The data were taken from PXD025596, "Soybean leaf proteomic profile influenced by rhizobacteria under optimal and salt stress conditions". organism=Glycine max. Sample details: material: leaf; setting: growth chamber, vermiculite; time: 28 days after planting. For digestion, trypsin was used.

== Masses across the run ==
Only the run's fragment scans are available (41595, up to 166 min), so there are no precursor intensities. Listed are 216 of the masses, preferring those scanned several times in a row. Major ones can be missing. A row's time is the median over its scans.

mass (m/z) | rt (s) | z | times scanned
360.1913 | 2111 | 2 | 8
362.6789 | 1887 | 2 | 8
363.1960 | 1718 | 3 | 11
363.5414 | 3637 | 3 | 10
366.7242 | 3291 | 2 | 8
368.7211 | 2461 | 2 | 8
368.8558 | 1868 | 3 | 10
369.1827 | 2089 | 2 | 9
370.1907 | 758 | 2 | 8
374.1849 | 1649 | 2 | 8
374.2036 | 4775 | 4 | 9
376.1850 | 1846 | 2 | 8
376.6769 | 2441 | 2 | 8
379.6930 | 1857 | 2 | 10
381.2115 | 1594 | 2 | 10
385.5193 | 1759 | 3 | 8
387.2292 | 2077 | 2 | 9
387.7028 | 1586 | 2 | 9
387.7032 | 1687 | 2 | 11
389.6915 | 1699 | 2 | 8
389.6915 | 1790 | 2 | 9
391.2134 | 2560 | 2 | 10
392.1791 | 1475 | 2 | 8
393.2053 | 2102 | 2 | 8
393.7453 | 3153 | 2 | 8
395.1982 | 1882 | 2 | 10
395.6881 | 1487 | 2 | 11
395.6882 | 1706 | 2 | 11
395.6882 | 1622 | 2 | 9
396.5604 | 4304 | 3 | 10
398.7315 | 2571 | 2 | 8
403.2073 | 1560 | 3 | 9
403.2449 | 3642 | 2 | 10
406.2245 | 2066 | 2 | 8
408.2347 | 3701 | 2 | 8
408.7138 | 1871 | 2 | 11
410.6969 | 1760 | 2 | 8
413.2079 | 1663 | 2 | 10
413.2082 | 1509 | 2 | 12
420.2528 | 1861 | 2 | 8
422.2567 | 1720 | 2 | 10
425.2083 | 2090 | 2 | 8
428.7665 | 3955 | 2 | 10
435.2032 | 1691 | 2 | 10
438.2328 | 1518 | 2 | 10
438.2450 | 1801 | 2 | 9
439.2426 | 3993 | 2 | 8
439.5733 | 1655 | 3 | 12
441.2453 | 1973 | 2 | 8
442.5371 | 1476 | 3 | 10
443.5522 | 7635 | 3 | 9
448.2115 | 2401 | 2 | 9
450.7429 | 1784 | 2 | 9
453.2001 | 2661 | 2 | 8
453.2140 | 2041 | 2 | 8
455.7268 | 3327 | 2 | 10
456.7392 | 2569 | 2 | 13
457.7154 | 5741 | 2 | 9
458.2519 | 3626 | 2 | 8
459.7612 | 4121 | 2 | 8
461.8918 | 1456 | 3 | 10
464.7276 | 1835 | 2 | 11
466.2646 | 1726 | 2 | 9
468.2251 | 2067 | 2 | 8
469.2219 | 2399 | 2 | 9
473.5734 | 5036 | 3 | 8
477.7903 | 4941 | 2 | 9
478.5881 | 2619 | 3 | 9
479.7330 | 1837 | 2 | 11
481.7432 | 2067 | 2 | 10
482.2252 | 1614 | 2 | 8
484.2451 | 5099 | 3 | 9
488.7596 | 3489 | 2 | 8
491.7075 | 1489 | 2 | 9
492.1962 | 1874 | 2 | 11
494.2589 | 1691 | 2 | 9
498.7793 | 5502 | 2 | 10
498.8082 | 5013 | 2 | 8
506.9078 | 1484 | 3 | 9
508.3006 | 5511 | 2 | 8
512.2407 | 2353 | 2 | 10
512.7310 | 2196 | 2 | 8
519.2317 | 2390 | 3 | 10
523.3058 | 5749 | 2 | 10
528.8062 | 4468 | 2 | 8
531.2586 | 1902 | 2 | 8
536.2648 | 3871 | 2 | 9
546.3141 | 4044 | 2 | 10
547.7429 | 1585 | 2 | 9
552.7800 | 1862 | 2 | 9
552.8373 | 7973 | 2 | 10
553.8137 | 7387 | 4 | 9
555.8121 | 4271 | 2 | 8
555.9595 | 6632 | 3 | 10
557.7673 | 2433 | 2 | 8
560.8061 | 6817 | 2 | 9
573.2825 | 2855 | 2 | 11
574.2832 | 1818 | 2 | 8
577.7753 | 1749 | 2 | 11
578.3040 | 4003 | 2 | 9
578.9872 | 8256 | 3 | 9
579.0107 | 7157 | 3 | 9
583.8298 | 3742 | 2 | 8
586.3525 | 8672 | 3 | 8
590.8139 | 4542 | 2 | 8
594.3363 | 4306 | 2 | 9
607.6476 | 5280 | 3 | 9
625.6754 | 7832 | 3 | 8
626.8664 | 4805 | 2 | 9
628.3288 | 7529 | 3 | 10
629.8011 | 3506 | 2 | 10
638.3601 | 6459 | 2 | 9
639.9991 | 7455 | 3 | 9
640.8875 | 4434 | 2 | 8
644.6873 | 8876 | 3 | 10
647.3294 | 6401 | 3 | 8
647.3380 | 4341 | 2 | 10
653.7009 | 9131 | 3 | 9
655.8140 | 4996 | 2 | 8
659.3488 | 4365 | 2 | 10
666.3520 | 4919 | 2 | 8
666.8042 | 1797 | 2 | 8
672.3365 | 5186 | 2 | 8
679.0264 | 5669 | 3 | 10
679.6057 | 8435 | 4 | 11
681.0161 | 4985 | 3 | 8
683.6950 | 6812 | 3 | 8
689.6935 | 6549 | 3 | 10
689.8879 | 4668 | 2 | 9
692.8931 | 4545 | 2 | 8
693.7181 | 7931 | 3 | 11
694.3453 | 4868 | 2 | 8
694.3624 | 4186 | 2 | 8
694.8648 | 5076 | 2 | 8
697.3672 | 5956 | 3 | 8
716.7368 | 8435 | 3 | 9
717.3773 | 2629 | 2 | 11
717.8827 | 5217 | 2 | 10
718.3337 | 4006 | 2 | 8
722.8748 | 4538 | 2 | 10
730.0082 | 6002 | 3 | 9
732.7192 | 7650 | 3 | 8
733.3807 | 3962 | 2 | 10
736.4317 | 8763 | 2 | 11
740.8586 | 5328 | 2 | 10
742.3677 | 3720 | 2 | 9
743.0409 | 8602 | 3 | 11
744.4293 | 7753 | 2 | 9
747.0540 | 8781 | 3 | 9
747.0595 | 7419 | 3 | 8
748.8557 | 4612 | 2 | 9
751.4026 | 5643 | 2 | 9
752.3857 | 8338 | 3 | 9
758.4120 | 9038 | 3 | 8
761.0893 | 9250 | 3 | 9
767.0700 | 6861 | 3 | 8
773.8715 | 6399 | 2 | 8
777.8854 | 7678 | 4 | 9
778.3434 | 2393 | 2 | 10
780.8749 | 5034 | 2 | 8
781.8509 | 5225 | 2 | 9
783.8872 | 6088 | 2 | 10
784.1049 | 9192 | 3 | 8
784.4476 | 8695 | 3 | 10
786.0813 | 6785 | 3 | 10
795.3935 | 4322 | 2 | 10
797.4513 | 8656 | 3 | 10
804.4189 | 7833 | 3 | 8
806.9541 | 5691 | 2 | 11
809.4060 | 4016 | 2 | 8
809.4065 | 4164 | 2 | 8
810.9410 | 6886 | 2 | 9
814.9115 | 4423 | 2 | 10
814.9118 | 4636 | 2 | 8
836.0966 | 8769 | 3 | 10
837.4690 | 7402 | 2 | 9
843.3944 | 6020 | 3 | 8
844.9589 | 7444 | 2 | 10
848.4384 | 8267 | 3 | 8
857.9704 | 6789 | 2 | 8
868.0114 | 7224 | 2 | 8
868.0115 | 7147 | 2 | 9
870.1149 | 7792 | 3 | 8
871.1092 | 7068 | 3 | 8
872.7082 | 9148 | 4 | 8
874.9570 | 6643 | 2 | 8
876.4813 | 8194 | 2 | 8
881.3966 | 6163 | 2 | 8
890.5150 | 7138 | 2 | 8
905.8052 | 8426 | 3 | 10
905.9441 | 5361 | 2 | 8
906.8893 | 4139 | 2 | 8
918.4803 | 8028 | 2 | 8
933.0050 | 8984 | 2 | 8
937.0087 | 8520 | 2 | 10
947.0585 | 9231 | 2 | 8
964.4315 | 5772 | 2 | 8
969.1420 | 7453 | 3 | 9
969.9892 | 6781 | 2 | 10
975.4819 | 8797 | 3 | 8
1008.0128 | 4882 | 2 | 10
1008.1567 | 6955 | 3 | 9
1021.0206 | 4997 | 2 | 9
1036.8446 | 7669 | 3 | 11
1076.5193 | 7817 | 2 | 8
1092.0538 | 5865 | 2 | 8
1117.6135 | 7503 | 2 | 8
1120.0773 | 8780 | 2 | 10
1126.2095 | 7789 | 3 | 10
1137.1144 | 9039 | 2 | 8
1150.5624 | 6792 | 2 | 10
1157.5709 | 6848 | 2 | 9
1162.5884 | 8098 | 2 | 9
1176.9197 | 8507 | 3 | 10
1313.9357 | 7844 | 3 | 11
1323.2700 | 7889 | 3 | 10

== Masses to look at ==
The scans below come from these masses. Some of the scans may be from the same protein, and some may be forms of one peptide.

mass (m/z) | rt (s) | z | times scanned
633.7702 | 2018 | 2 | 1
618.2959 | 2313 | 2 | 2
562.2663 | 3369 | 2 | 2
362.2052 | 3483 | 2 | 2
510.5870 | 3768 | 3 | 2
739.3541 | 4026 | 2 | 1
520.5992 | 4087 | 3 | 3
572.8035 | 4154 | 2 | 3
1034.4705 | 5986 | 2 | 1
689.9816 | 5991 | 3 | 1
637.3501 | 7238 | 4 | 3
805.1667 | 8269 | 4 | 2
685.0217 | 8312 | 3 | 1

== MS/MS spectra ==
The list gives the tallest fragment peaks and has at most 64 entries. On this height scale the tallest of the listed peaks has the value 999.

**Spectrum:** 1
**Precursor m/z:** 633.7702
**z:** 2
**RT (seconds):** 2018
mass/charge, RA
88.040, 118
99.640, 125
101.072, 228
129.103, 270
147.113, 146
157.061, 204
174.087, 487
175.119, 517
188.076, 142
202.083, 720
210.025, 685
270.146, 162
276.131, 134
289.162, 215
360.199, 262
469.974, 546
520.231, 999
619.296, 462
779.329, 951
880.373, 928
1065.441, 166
Best hit: NSGQTC[+57.0215]VC[+57.0215]ANR, 0.99
Protein: Succinate-semialdehyde dehydrogenase (ALDH5F1, I1KTW3)
Peaks accounted for:
101.07 Q immonium
174.09 a(2)
175.12 y(1)
202.08 b(2)
289.16 y(2)
360.20 y(3)
520.23 y(4)
619.30 y(5)
779.33 y(6)
880.37 y(7)
1065.44 y(9)

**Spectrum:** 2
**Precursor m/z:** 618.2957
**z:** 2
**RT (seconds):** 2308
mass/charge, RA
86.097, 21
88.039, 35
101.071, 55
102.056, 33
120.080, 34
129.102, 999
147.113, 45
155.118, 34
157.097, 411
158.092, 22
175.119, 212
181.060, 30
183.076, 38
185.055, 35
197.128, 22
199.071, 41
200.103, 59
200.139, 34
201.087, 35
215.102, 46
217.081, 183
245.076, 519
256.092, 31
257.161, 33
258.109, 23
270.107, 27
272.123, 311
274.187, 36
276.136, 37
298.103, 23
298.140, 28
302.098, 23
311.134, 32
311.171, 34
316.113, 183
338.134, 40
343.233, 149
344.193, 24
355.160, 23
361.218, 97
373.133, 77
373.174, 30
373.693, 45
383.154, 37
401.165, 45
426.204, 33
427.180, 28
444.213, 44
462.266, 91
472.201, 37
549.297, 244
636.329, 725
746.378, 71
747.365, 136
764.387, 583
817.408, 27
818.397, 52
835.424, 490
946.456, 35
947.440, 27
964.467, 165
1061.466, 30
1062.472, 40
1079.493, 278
Best hit: GVDEAQSSTSVR, 0.99
Protein: Oxygen-dependent coproporphyrinogen-III oxidase, chloroplastic (CPX, P35055)
Peaks accounted for:
88.04 D immonium
101.07 Q immonium
102.06 E immonium
129.10 a(2)
157.10 b(2)
158.09 y(1)-NH3
175.12 y(1)
183.08 internal EA-H2O
200.10 internal AQ
201.09 internal EA
215.10 internal VD
217.08 internal DE-CO
245.08 internal DE
257.16 y(2)-NH3
272.12 b(3)
274.19 y(2)
298.10 internal DEA-H2O
316.11 internal DEA
344.19 y(3)-NH3
361.22 y(3)
373.17 a(4)
373.69 y(7)-H2O++
383.15 b(4)-H2O
401.17 b(4)
462.27 y(4)
472.20 b(5)
549.30 y(5)
636.33 y(6)
746.38 y(7)-H2O
747.37 y(7)-NH3
764.39 y(7)
817.41 y(8)-H2O
818.40 y(8)-NH3
835.42 y(8)
946.46 y(9)-H2O
947.44 y(9)-NH3
964.47 y(9)
1061.47 b(11)
1062.47 y(10)-NH3
1079.49 y(10)

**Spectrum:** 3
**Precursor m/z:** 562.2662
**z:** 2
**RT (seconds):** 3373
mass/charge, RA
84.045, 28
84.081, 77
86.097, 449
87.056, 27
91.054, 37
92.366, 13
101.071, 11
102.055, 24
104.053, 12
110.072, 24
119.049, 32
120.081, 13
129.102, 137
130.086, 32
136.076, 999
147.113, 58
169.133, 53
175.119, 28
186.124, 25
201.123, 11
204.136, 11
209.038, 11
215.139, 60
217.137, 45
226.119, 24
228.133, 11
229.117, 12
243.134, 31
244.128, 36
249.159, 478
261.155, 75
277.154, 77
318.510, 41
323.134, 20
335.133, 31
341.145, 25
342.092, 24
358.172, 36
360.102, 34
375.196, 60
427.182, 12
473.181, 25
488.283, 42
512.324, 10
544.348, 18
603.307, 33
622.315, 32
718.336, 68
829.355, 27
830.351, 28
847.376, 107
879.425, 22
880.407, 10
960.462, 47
Best hit: YLEDDLNNK, 0.99
Protein: glutathione transferase (GSTU28, A0A0B5E2K6)
Peaks accounted for:
84.05 E-H2O immonium
84.08 K-NH3 immonium
86.10 L/I immonium
87.06 N immonium
102.06 E immonium
129.10 y(1)-H2O
130.09 y(1)-NH3
136.08 Y immonium
147.11 y(1)
201.12 internal DL-CO
215.14 internal LE-CO
228.13 internal LN
229.12 internal DL
243.13 internal LE
244.13 y(2)-NH3
249.16 a(2)
261.16 y(2)
277.15 b(2)
342.09 internal EDD-H2O
358.17 y(3)-NH3
360.10 internal EDD
375.20 y(3)
488.28 y(4)
603.31 y(5)
718.34 y(6)
829.36 y(7)-H2O
830.35 y(7)-NH3
847.38 y(7)
960.46 y(8)

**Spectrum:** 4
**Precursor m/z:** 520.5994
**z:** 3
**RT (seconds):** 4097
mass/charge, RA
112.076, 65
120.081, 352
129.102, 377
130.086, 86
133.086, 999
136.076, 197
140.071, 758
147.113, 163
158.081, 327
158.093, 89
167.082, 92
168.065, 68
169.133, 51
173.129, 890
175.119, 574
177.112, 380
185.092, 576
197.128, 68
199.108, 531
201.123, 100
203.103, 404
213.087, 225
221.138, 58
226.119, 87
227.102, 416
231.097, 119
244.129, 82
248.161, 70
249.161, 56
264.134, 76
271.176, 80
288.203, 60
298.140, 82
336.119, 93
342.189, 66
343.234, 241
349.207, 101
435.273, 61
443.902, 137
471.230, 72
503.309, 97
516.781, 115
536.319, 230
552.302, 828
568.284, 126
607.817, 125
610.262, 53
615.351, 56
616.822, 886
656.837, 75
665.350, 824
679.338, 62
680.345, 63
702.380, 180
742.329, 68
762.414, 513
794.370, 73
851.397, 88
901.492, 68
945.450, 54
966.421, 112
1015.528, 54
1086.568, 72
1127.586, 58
Best hit: ETPEANRPETFLR, 0.99
Protein: Oxygen-dependent coproporphyrinogen-III oxidase, chloroplastic (CPX, P35055)
Peaks accounted for:
120.08 F immonium
158.09 y(1)-NH3
175.12 y(1)
199.11 internal TP
203.10 a(2)
213.09 b(2)-H2O
227.10 internal PE
231.10 b(2)
271.18 y(2)-NH3
288.20 y(2)
298.14 internal PEA
342.19 internal ANR
435.27 y(3)
443.90 y(11)+++
471.23 internal EANR
516.78 y(8)++
536.32 y(4)
552.30 y(9)++
568.28 internal PEANR
607.82 y(10)-H2O++
616.82 y(10)++
656.84 y(11)-NH3++
762.41 y(6)
901.49 y(7)-NH3
1015.53 y(8)-NH3
1086.57 y(9)-NH3

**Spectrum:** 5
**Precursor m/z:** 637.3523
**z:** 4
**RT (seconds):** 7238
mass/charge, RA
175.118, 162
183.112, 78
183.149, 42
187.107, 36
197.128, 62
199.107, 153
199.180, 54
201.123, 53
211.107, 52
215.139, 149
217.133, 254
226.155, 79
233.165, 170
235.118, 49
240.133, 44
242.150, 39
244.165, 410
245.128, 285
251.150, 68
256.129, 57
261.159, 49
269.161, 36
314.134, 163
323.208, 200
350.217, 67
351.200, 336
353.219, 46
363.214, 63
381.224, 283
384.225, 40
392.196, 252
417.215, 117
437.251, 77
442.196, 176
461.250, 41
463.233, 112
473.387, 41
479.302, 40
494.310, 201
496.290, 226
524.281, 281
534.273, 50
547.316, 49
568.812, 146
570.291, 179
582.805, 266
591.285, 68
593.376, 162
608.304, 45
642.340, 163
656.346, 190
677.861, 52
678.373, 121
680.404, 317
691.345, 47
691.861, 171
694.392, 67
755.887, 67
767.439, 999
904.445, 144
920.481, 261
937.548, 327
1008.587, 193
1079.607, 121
Best hit: GVPTDQKPGPVPFFAAGISSVLHPK, 0.90
Protein: Oxygen-dependent coproporphyrinogen-III oxidase, chloroplastic (CPX, P35055)
Peaks accounted for:
226.16 a(3)
242.15 internal AGI
244.17 y(2)
314.13 internal PTD
350.22 internal VLH
351.20 internal PGPV
363.21 y(3)-H2O
381.22 y(3)
384.23 y(7)++
392.20 internal PFF
437.25 internal SVLH
442.20 internal PTDQ
463.23 internal PFFA
494.31 y(4)
496.29 y(10)-NH3++
534.27 internal PFFAA
570.29 internal PTDQK
593.38 y(5)
678.37 y(13)-H2O++
680.40 y(6)
767.44 y(7)
937.55 y(9)
1008.59 y(10)
1079.61 y(11)

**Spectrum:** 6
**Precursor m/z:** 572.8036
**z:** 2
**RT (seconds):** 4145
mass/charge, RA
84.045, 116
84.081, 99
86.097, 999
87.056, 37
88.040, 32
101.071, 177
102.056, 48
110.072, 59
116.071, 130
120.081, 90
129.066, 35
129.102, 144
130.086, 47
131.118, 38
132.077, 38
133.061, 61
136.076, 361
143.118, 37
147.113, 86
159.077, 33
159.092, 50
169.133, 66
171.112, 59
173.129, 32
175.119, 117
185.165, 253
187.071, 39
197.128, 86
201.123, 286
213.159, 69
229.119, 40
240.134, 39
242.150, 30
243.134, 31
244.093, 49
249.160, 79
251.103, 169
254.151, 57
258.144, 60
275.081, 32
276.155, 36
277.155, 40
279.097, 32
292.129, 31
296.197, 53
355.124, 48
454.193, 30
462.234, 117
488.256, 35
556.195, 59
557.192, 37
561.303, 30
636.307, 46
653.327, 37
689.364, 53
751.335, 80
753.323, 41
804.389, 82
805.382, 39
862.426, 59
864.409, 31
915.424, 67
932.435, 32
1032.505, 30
Best hit: VLQDGAVWEK, 0.99
Protein: Oxygen-dependent coproporphyrinogen-III oxidase, chloroplastic (CPX, P35055)
Peaks accounted for:
84.05 E-H2O immonium
84.08 K-NH3 immonium
86.10 L/I immonium
88.04 D immonium
101.07 Q immonium
102.06 E immonium
129.10 y(1)-H2O
130.09 y(1)-NH3
147.11 y(1)
159.09 W immonium
185.17 a(2)
213.16 b(2)
244.09 internal DGA
258.14 y(2)-H2O
276.16 y(2)
462.23 y(3)
561.30 y(4)
689.36 y(6)
804.39 y(7)
915.42 y(8)-NH3

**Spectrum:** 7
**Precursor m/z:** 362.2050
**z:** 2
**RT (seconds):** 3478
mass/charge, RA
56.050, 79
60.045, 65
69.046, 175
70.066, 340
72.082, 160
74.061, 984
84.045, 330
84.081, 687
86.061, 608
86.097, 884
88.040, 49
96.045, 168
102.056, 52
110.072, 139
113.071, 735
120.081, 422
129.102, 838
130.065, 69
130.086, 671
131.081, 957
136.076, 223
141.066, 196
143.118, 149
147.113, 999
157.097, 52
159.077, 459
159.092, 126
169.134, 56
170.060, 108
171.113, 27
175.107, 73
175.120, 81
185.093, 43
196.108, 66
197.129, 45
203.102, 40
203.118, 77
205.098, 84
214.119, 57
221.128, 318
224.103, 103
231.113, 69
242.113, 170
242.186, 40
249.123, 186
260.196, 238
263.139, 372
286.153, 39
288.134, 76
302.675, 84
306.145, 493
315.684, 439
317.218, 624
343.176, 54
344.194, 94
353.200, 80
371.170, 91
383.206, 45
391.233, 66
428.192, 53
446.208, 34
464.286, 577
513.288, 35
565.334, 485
Best hit: GTTFGLK, 0.99
Protein: Oxygen-dependent coproporphyrinogen-III oxidase, chloroplastic (CPX, P35055)
Peaks accounted for:
74.06 T immonium
84.08 K-NH3 immonium
86.10 L/I immonium
120.08 F immonium
129.10 y(1)-H2O
130.09 y(1)-NH3
131.08 a(2)
141.07 b(2)-H2O
143.12 internal GL-CO
147.11 y(1)
159.08 b(2)
171.11 internal GL
175.11 internal TT-CO
185.09 internal TT-H2O
203.10 internal TT
205.10 internal FG
221.13 internal TF-CO
231.11 internal TF-H2O
242.11 b(3)-H2O
242.19 y(2)-H2O
249.12 internal TF
260.20 y(2)
288.13 internal TFG-H2O
306.15 internal TFG
317.22 y(3)
353.20 precursor-H2O++
446.21 b(5)-H2O
464.29 y(4)
565.33 y(5)

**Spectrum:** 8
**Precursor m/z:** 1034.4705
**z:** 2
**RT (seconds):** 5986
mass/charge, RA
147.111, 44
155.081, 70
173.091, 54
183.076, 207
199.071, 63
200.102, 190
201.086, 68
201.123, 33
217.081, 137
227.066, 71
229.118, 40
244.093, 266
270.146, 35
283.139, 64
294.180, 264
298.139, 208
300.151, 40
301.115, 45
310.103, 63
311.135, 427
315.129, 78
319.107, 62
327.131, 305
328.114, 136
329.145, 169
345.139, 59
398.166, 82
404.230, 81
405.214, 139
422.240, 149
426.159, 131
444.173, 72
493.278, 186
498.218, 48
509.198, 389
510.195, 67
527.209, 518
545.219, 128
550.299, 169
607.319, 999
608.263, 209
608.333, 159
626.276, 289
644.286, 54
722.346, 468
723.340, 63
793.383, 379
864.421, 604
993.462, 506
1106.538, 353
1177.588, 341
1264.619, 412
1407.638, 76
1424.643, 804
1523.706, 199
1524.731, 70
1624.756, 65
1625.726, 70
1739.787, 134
Best hit: EAQDTVC[+57.0215]SALEAADGGAQFK, 0.99
Protein: Oxygen-dependent coproporphyrinogen-III oxidase, chloroplastic (CPX, P35055)
Peaks accounted for:
147.11 y(1)
173.09 a(2)
183.08 b(2)-H2O
199.07 internal DT-H2O
200.10 internal AQ
201.09 b(2)
201.12 internal TV
217.08 internal DT
244.09 internal QD
294.18 y(2)
301.12 internal ADGG
311.14 b(3)-H2O
315.13 internal AQD
319.11 internal C[+57.0215]SA
327.13 internal QDT-H2O
329.15 b(3)
345.14 internal QDT
404.23 y(3)-H2O
405.21 y(3)-NH3
422.24 y(3)
426.16 b(4)-H2O
444.17 b(4)
493.28 y(4)
527.21 b(5)-H2O
545.22 b(5)
550.30 y(5)
607.32 y(6)
626.28 b(6)-H2O
644.29 b(6)
722.35 y(7)
793.38 y(8)
864.42 y(9)
993.46 y(10)
1106.54 y(11)
1177.59 y(12)
1264.62 y(13)
1407.64 y(14)-NH3
1424.64 y(14)
1523.71 y(15)
1624.76 y(16)
1739.79 y(17)

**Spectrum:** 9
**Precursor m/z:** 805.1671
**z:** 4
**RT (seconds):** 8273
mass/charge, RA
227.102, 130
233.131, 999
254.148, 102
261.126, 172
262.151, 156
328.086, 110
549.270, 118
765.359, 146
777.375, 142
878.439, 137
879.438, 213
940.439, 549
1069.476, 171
Best hit: M[+15.9949]IPVFVHNEKPISESLVIVEYIDDTWK, 0.60; else anything else, 0.40
Protein: glutathione transferase (GSTU28, A0A0B5E2K6), if the peptide is right
Peaks accounted for:
233.13 a(2)
261.13 b(2)
549.27 y(4)
777.38 y(6)
940.44 y(7)
1069.48 y(8)

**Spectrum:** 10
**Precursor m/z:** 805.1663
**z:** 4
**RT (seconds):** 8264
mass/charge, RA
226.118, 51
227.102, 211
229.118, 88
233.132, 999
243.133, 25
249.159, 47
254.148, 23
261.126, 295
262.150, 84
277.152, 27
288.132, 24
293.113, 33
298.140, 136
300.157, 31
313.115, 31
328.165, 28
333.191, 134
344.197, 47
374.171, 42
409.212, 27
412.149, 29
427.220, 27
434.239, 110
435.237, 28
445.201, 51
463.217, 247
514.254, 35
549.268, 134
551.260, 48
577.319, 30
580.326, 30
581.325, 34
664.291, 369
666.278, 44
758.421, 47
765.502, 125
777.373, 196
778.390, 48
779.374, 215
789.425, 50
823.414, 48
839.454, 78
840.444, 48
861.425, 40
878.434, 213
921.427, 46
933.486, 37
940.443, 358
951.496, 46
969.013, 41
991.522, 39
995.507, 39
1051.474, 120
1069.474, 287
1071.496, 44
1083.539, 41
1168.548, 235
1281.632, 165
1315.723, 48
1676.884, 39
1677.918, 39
Best hit: M[+15.9949]IPVFVHNEKPISESLVIVEYIDDTWK, 0.90
Protein: glutathione transferase (GSTU28, A0A0B5E2K6)
Peaks accounted for:
229.12 internal VE
233.13 a(2)
249.16 internal YI-CO
261.13 b(2)
277.15 internal YI
288.13 internal TW
293.11 internal EY
333.19 y(2)
344.20 internal PVF
427.22 internal PISE
434.24 y(3)
514.25 internal PISES
549.27 y(4)
580.33 internal PVFVH
664.29 y(5)
777.37 y(6)
840.44 b(7)
940.44 y(7)
969.01 b(17)++
995.51 y(17)-NH3++
1051.47 y(8)-H2O
1069.47 y(8)
1083.54 b(9)
1168.55 y(9)
1281.63 y(10)

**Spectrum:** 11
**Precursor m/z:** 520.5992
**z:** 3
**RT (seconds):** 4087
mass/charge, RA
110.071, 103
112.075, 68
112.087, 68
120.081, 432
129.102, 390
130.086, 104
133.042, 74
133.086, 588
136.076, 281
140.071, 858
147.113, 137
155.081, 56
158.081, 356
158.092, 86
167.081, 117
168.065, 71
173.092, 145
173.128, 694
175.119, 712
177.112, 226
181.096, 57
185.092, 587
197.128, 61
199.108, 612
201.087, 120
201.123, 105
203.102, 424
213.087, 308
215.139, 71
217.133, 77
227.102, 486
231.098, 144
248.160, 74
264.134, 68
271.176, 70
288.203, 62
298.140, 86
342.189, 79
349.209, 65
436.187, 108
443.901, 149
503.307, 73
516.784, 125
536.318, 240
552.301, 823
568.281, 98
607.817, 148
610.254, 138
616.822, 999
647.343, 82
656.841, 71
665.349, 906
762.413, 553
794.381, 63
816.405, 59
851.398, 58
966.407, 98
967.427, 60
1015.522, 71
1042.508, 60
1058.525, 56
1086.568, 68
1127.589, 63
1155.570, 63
The same precursor as scan 4 and at about the same time. The peaks in common include scan 4's y(1), y(2), y(4), y(6), y(8)++, y(9)++, y(10)++ and y(11)+++.
Best hit: ETPEANRPETFLR, 0.99
Protein: Oxygen-dependent coproporphyrinogen-III oxidase, chloroplastic (CPX, P35055)
Peaks accounted for:
112.09 R-NH3 immonium
120.08 F immonium
158.09 y(1)-NH3
173.09 internal EA-CO
175.12 y(1)
181.10 internal TP-H2O
199.11 internal TP
201.09 internal EA
203.10 a(2)
213.09 b(2)-H2O
227.10 internal PE
231.10 b(2)
271.18 y(2)-NH3
288.20 y(2)
298.14 internal PEA
342.19 internal ANR
443.90 y(11)+++
516.78 y(8)++
536.32 y(4)
552.30 y(9)++
568.28 internal PEANR
607.82 y(10)-H2O++
616.82 y(10)++
656.84 y(11)-NH3++
762.41 y(6)
1086.57 y(9)-NH3

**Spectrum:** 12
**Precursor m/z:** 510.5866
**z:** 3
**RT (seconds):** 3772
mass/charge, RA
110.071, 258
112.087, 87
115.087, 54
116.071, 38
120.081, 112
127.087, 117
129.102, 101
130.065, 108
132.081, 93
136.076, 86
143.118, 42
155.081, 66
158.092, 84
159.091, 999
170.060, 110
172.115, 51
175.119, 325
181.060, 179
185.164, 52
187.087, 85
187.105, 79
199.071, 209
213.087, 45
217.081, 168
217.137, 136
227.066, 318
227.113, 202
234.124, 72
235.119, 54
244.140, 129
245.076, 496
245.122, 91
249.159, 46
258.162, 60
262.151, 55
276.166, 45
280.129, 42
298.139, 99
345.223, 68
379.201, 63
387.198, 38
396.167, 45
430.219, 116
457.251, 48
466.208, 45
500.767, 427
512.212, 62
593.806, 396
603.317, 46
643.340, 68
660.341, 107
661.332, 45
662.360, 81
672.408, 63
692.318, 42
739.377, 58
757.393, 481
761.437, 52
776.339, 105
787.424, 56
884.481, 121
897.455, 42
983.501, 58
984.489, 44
Best hit: EDVWSRPGGGGGISR, 0.99
Protein: Oxygen-dependent coproporphyrinogen-III oxidase, chloroplastic (CPX, P35055)
Peaks accounted for:
112.09 R-NH3 immonium
127.09 internal PG-CO
155.08 internal PG
158.09 y(1)-NH3
159.09 W immonium
175.12 y(1)
217.08 a(2)
227.07 b(2)-H2O
244.14 y(2)-H2O
245.08 b(2)
245.12 y(2)-NH3
262.15 y(2)
379.20 y(9)++
430.22 internal WSR
457.25 y(10)++
500.77 y(11)++
512.21 b(4)-H2O
593.81 y(12)++
603.32 y(7)
643.34 y(13)++
660.34 y(8)
739.38 y(9)-H2O
757.39 y(9)
983.50 y(11)-NH3

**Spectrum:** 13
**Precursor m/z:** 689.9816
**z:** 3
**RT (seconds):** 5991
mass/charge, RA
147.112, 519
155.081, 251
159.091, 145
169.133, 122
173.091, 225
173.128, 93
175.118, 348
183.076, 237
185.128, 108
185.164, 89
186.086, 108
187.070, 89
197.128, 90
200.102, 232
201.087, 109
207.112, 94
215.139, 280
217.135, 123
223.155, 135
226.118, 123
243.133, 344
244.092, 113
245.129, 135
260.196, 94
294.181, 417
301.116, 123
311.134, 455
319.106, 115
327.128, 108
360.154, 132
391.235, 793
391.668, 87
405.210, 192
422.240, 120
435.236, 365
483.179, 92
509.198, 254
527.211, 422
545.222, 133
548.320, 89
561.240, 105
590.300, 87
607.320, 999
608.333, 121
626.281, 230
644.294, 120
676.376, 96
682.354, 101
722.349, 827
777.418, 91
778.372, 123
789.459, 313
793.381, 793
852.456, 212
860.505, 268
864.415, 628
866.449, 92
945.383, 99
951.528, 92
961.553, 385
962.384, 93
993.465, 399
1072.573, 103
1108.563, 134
Same neutral mass as scan 8, in a different charge state and at about the same time. The peaks in common include scan 8's y(1), y(2), y(3), y(6), y(7), y(8), y(9) and y(10).
Best hit: EAQDTVC[+57.0215]SALEAADGGAQFK, 0.99
Protein: Oxygen-dependent coproporphyrinogen-III oxidase, chloroplastic (CPX, P35055)
Peaks accounted for:
147.11 y(1)
173.09 a(2)
183.08 b(2)-H2O
185.13 internal AL
186.09 internal GGA
187.07 internal AD
200.10 internal AQ
201.09 b(2)
215.14 internal LE-CO
243.13 internal LE
244.09 internal QD
294.18 y(2)
301.12 internal ADGG
311.13 b(3)-H2O
319.11 internal C[+57.0215]SA
405.21 y(3)-NH3
422.24 y(3)
527.21 b(5)-H2O
545.22 b(5)
590.30 y(6)-NH3
607.32 y(6)
626.28 b(6)-H2O
644.29 b(6)
722.35 y(7)
793.38 y(8)
864.42 y(9)
962.38 b(9)
993.47 y(10)

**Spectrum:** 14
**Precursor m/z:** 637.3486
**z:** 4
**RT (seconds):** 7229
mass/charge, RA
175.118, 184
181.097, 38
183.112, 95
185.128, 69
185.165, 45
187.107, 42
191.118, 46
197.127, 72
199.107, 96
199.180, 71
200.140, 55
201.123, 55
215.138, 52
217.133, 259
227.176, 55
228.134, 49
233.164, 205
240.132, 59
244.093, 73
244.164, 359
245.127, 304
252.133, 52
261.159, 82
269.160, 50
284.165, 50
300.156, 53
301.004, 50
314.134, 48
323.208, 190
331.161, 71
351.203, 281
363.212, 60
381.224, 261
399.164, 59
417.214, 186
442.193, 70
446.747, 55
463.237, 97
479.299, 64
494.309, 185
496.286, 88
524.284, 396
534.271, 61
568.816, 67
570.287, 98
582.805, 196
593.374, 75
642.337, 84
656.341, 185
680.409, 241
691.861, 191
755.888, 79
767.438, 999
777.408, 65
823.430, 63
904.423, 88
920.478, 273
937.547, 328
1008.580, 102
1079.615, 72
Same precursor as scan 5 and at about the same time. The peaks in common include scan 5's y(3), y(4), y(5), y(6), y(7), y(9), y(10) and y(11).
Best hit: GVPTDQKPGPVPFFAAGISSVLHPK, 0.90
Protein: Oxygen-dependent coproporphyrinogen-III oxidase, chloroplastic (CPX, P35055)
Peaks accounted for:
191.12 y(3)++
244.16 y(2)
252.13 internal PGP
314.13 internal PTD
351.20 internal PGPV
363.21 y(3)-H2O
381.22 y(3)
442.19 internal PTDQ
463.24 internal PFFA
494.31 y(4)
496.29 y(10)-NH3++
534.27 internal PFFAA
570.29 internal PTDQK
593.37 y(5)
680.41 y(6)
767.44 y(7)
823.43 b(8)
937.55 y(9)
1008.58 y(10)
1079.62 y(11)

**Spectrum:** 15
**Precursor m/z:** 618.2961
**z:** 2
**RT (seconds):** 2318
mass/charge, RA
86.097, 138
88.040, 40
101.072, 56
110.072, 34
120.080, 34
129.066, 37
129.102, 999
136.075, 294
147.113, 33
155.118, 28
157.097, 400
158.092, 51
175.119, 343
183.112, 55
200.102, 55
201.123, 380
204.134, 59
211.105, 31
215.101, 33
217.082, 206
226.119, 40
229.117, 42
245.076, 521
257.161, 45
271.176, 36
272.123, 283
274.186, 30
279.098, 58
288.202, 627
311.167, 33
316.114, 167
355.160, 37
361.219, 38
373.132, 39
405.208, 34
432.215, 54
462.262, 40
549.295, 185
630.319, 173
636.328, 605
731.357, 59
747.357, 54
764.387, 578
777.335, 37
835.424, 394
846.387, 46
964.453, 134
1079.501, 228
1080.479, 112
Same precursor as scan 2 and at about the same time. Recurring here: that scan's y(2), y(3), y(4), y(5), y(6), y(7), y(8) and y(10).
Best hit: GVDEAQSSTSVR, 0.99
Protein: Oxygen-dependent coproporphyrinogen-III oxidase, chloroplastic (CPX, P35055)
Peaks accounted for:
88.04 D immonium
101.07 Q immonium
129.10 a(2)
157.10 b(2)
158.09 y(1)-NH3
175.12 y(1)
200.10 internal AQ
215.10 internal VD
217.08 internal DE-CO
245.08 internal DE
257.16 y(2)-NH3
272.12 b(3)
274.19 y(2)
316.11 internal DEA
361.22 y(3)
462.26 y(4)
549.30 y(5)
636.33 y(6)
747.36 y(7)-NH3
764.39 y(7)
835.42 y(8)
1079.50 y(10)

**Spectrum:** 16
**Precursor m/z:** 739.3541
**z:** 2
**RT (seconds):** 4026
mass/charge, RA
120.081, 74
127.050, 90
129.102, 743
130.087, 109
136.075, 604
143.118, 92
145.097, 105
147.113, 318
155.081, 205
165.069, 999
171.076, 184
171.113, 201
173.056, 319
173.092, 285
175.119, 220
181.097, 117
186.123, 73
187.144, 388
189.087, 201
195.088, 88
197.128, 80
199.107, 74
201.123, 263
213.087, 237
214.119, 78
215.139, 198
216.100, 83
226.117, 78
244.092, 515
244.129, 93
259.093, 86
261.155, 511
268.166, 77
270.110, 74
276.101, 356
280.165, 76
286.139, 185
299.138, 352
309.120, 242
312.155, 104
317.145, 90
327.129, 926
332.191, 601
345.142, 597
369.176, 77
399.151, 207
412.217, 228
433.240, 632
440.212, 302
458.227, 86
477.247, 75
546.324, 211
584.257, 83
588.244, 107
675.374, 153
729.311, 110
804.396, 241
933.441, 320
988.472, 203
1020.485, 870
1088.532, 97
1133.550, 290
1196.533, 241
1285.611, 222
Best hit: GDATLSEEELTANK, 0.99
Protein: Pathogenesis-related protein 10 (PR10, E6YBW4)
Peaks accounted for:
129.10 y(1)-H2O
130.09 y(1)-NH3
145.10 internal AT-CO
147.11 y(1)
155.08 internal AT-H2O
173.06 b(2)
173.09 internal AT
187.14 internal TL-CO
197.13 internal TL-H2O
201.12 internal LS
215.14 internal TL
216.10 a(3)
244.09 b(3)
244.13 y(2)-NH3
259.09 internal EE
261.16 y(2)
317.15 a(4)
327.13 b(4)-H2O
332.19 y(3)
345.14 b(4)
433.24 y(4)
440.21 b(5)-H2O
458.23 b(5)
546.32 y(5)
675.37 y(6)
804.40 y(7)
933.44 y(8)
1020.49 y(9)
1133.55 y(10)

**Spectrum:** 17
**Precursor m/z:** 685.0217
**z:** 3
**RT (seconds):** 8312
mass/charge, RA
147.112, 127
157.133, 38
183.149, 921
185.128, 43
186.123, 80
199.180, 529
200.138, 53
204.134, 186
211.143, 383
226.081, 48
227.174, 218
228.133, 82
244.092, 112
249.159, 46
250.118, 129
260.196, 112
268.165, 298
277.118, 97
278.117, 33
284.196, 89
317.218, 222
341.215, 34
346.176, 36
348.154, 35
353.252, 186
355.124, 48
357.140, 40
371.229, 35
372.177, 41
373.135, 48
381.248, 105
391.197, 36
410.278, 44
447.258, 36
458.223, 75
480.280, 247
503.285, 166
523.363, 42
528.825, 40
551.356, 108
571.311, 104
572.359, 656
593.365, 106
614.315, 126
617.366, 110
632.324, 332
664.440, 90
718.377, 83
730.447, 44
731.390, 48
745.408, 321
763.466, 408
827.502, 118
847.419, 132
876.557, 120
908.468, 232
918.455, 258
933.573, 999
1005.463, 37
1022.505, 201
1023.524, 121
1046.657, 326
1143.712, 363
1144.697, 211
Best hit: AKEELFEALNYLENELK, 0.99
Protein: glutathione transferase (GSTU28, A0A0B5E2K6)
Peaks accounted for:
147.11 y(1)
200.14 b(2)
260.20 y(2)
348.15 internal FEA
355.12 internal ENE-H2O
371.23 y(3)-H2O
372.18 internal EEL
373.14 internal ENE
391.20 internal LNY
458.22 b(4)
503.29 y(4)
571.31 b(5)
614.32 y(5)-H2O
632.32 y(5)
718.38 b(6)
745.41 y(6)
847.42 b(7)
908.47 y(7)
918.46 b(8)
1022.51 y(8)

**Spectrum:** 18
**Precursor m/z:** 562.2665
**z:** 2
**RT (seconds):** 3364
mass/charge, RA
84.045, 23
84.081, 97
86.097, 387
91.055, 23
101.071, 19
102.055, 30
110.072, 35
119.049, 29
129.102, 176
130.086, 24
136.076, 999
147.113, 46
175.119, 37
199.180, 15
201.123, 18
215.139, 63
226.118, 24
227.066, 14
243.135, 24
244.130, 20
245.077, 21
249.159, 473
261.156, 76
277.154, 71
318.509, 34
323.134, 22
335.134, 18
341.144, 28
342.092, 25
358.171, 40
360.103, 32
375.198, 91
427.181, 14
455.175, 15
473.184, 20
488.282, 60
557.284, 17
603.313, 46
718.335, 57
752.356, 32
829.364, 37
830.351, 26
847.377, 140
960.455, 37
Same precursor as scan 3 and at about the same time. The peaks in common include that scan's y(1), y(2), y(3), y(4), y(5), y(6), y(7) and y(8).
Best hit: YLEDDLNNK, 0.99
Protein: glutathione transferase (GSTU28, A0A0B5E2K6)
Peaks accounted for:
84.05 E-H2O immonium
84.08 K-NH3 immonium
86.10 L/I immonium
102.06 E immonium
129.10 y(1)-H2O
130.09 y(1)-NH3
136.08 Y immonium
147.11 y(1)
215.14 internal LE-CO
227.07 internal ED-H2O
243.14 internal LE
244.13 y(2)-NH3
245.08 internal ED
249.16 a(2)
261.16 y(2)
277.15 b(2)
342.09 internal EDD-H2O
358.17 y(3)-NH3
360.10 internal EDD
375.20 y(3)
473.18 internal LEDD
488.28 y(4)
603.31 y(5)
718.34 y(6)
829.36 y(7)-H2O
830.35 y(7)-NH3
847.38 y(7)
960.46 y(8)

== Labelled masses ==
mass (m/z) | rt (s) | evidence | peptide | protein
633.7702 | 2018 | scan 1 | NSGQTC[+57.0215]VC[+57.0215]ANR | ALDH5F1
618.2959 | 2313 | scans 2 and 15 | GVDEAQSSTSVR | CPX
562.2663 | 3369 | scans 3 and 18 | YLEDDLNNK | GSTU28
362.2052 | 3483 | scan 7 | GTTFGLK | CPX
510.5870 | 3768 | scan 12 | EDVWSRPGGGGGISR | CPX
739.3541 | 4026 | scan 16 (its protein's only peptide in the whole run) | GDATLSEEELTANK | PR10 (rests on one peptide)
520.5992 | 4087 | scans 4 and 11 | ETPEANRPETFLR | CPX
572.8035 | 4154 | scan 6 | VLQDGAVWEK | CPX
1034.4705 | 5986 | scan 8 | EAQDTVC[+57.0215]SALEAADGGAQFK | CPX
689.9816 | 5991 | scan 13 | EAQDTVC[+57.0215]SALEAADGGAQFK | CPX
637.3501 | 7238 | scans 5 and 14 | GVPTDQKPGPVPFFAAGISSVLHPK | CPX
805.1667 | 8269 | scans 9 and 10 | M[+15.9949]IPVFVHNEKPISESLVIVEYIDDTWK | GSTU28
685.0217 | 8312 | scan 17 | AKEELFEALNYLENELK | GSTU28

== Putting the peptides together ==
- Scans 2, 4, 5, 6, 7, 8, 11, 12, 13, 14 and 15: 7 peptides of Oxygen-dependent coproporphyrinogen-III oxidase, chloroplastic (CPX, P35055). These scans cover residues 56-80, 89-133, 155-179 and 335-341 of its 385 residues.
- Scans 3, 10, 17 and 18: 3 peptides of glutathione transferase (GSTU28, A0A0B5E2K6). These scans cover residues 35-43, 56-82 and 127-143 of its 222 residues. Scan 9 may belong here too.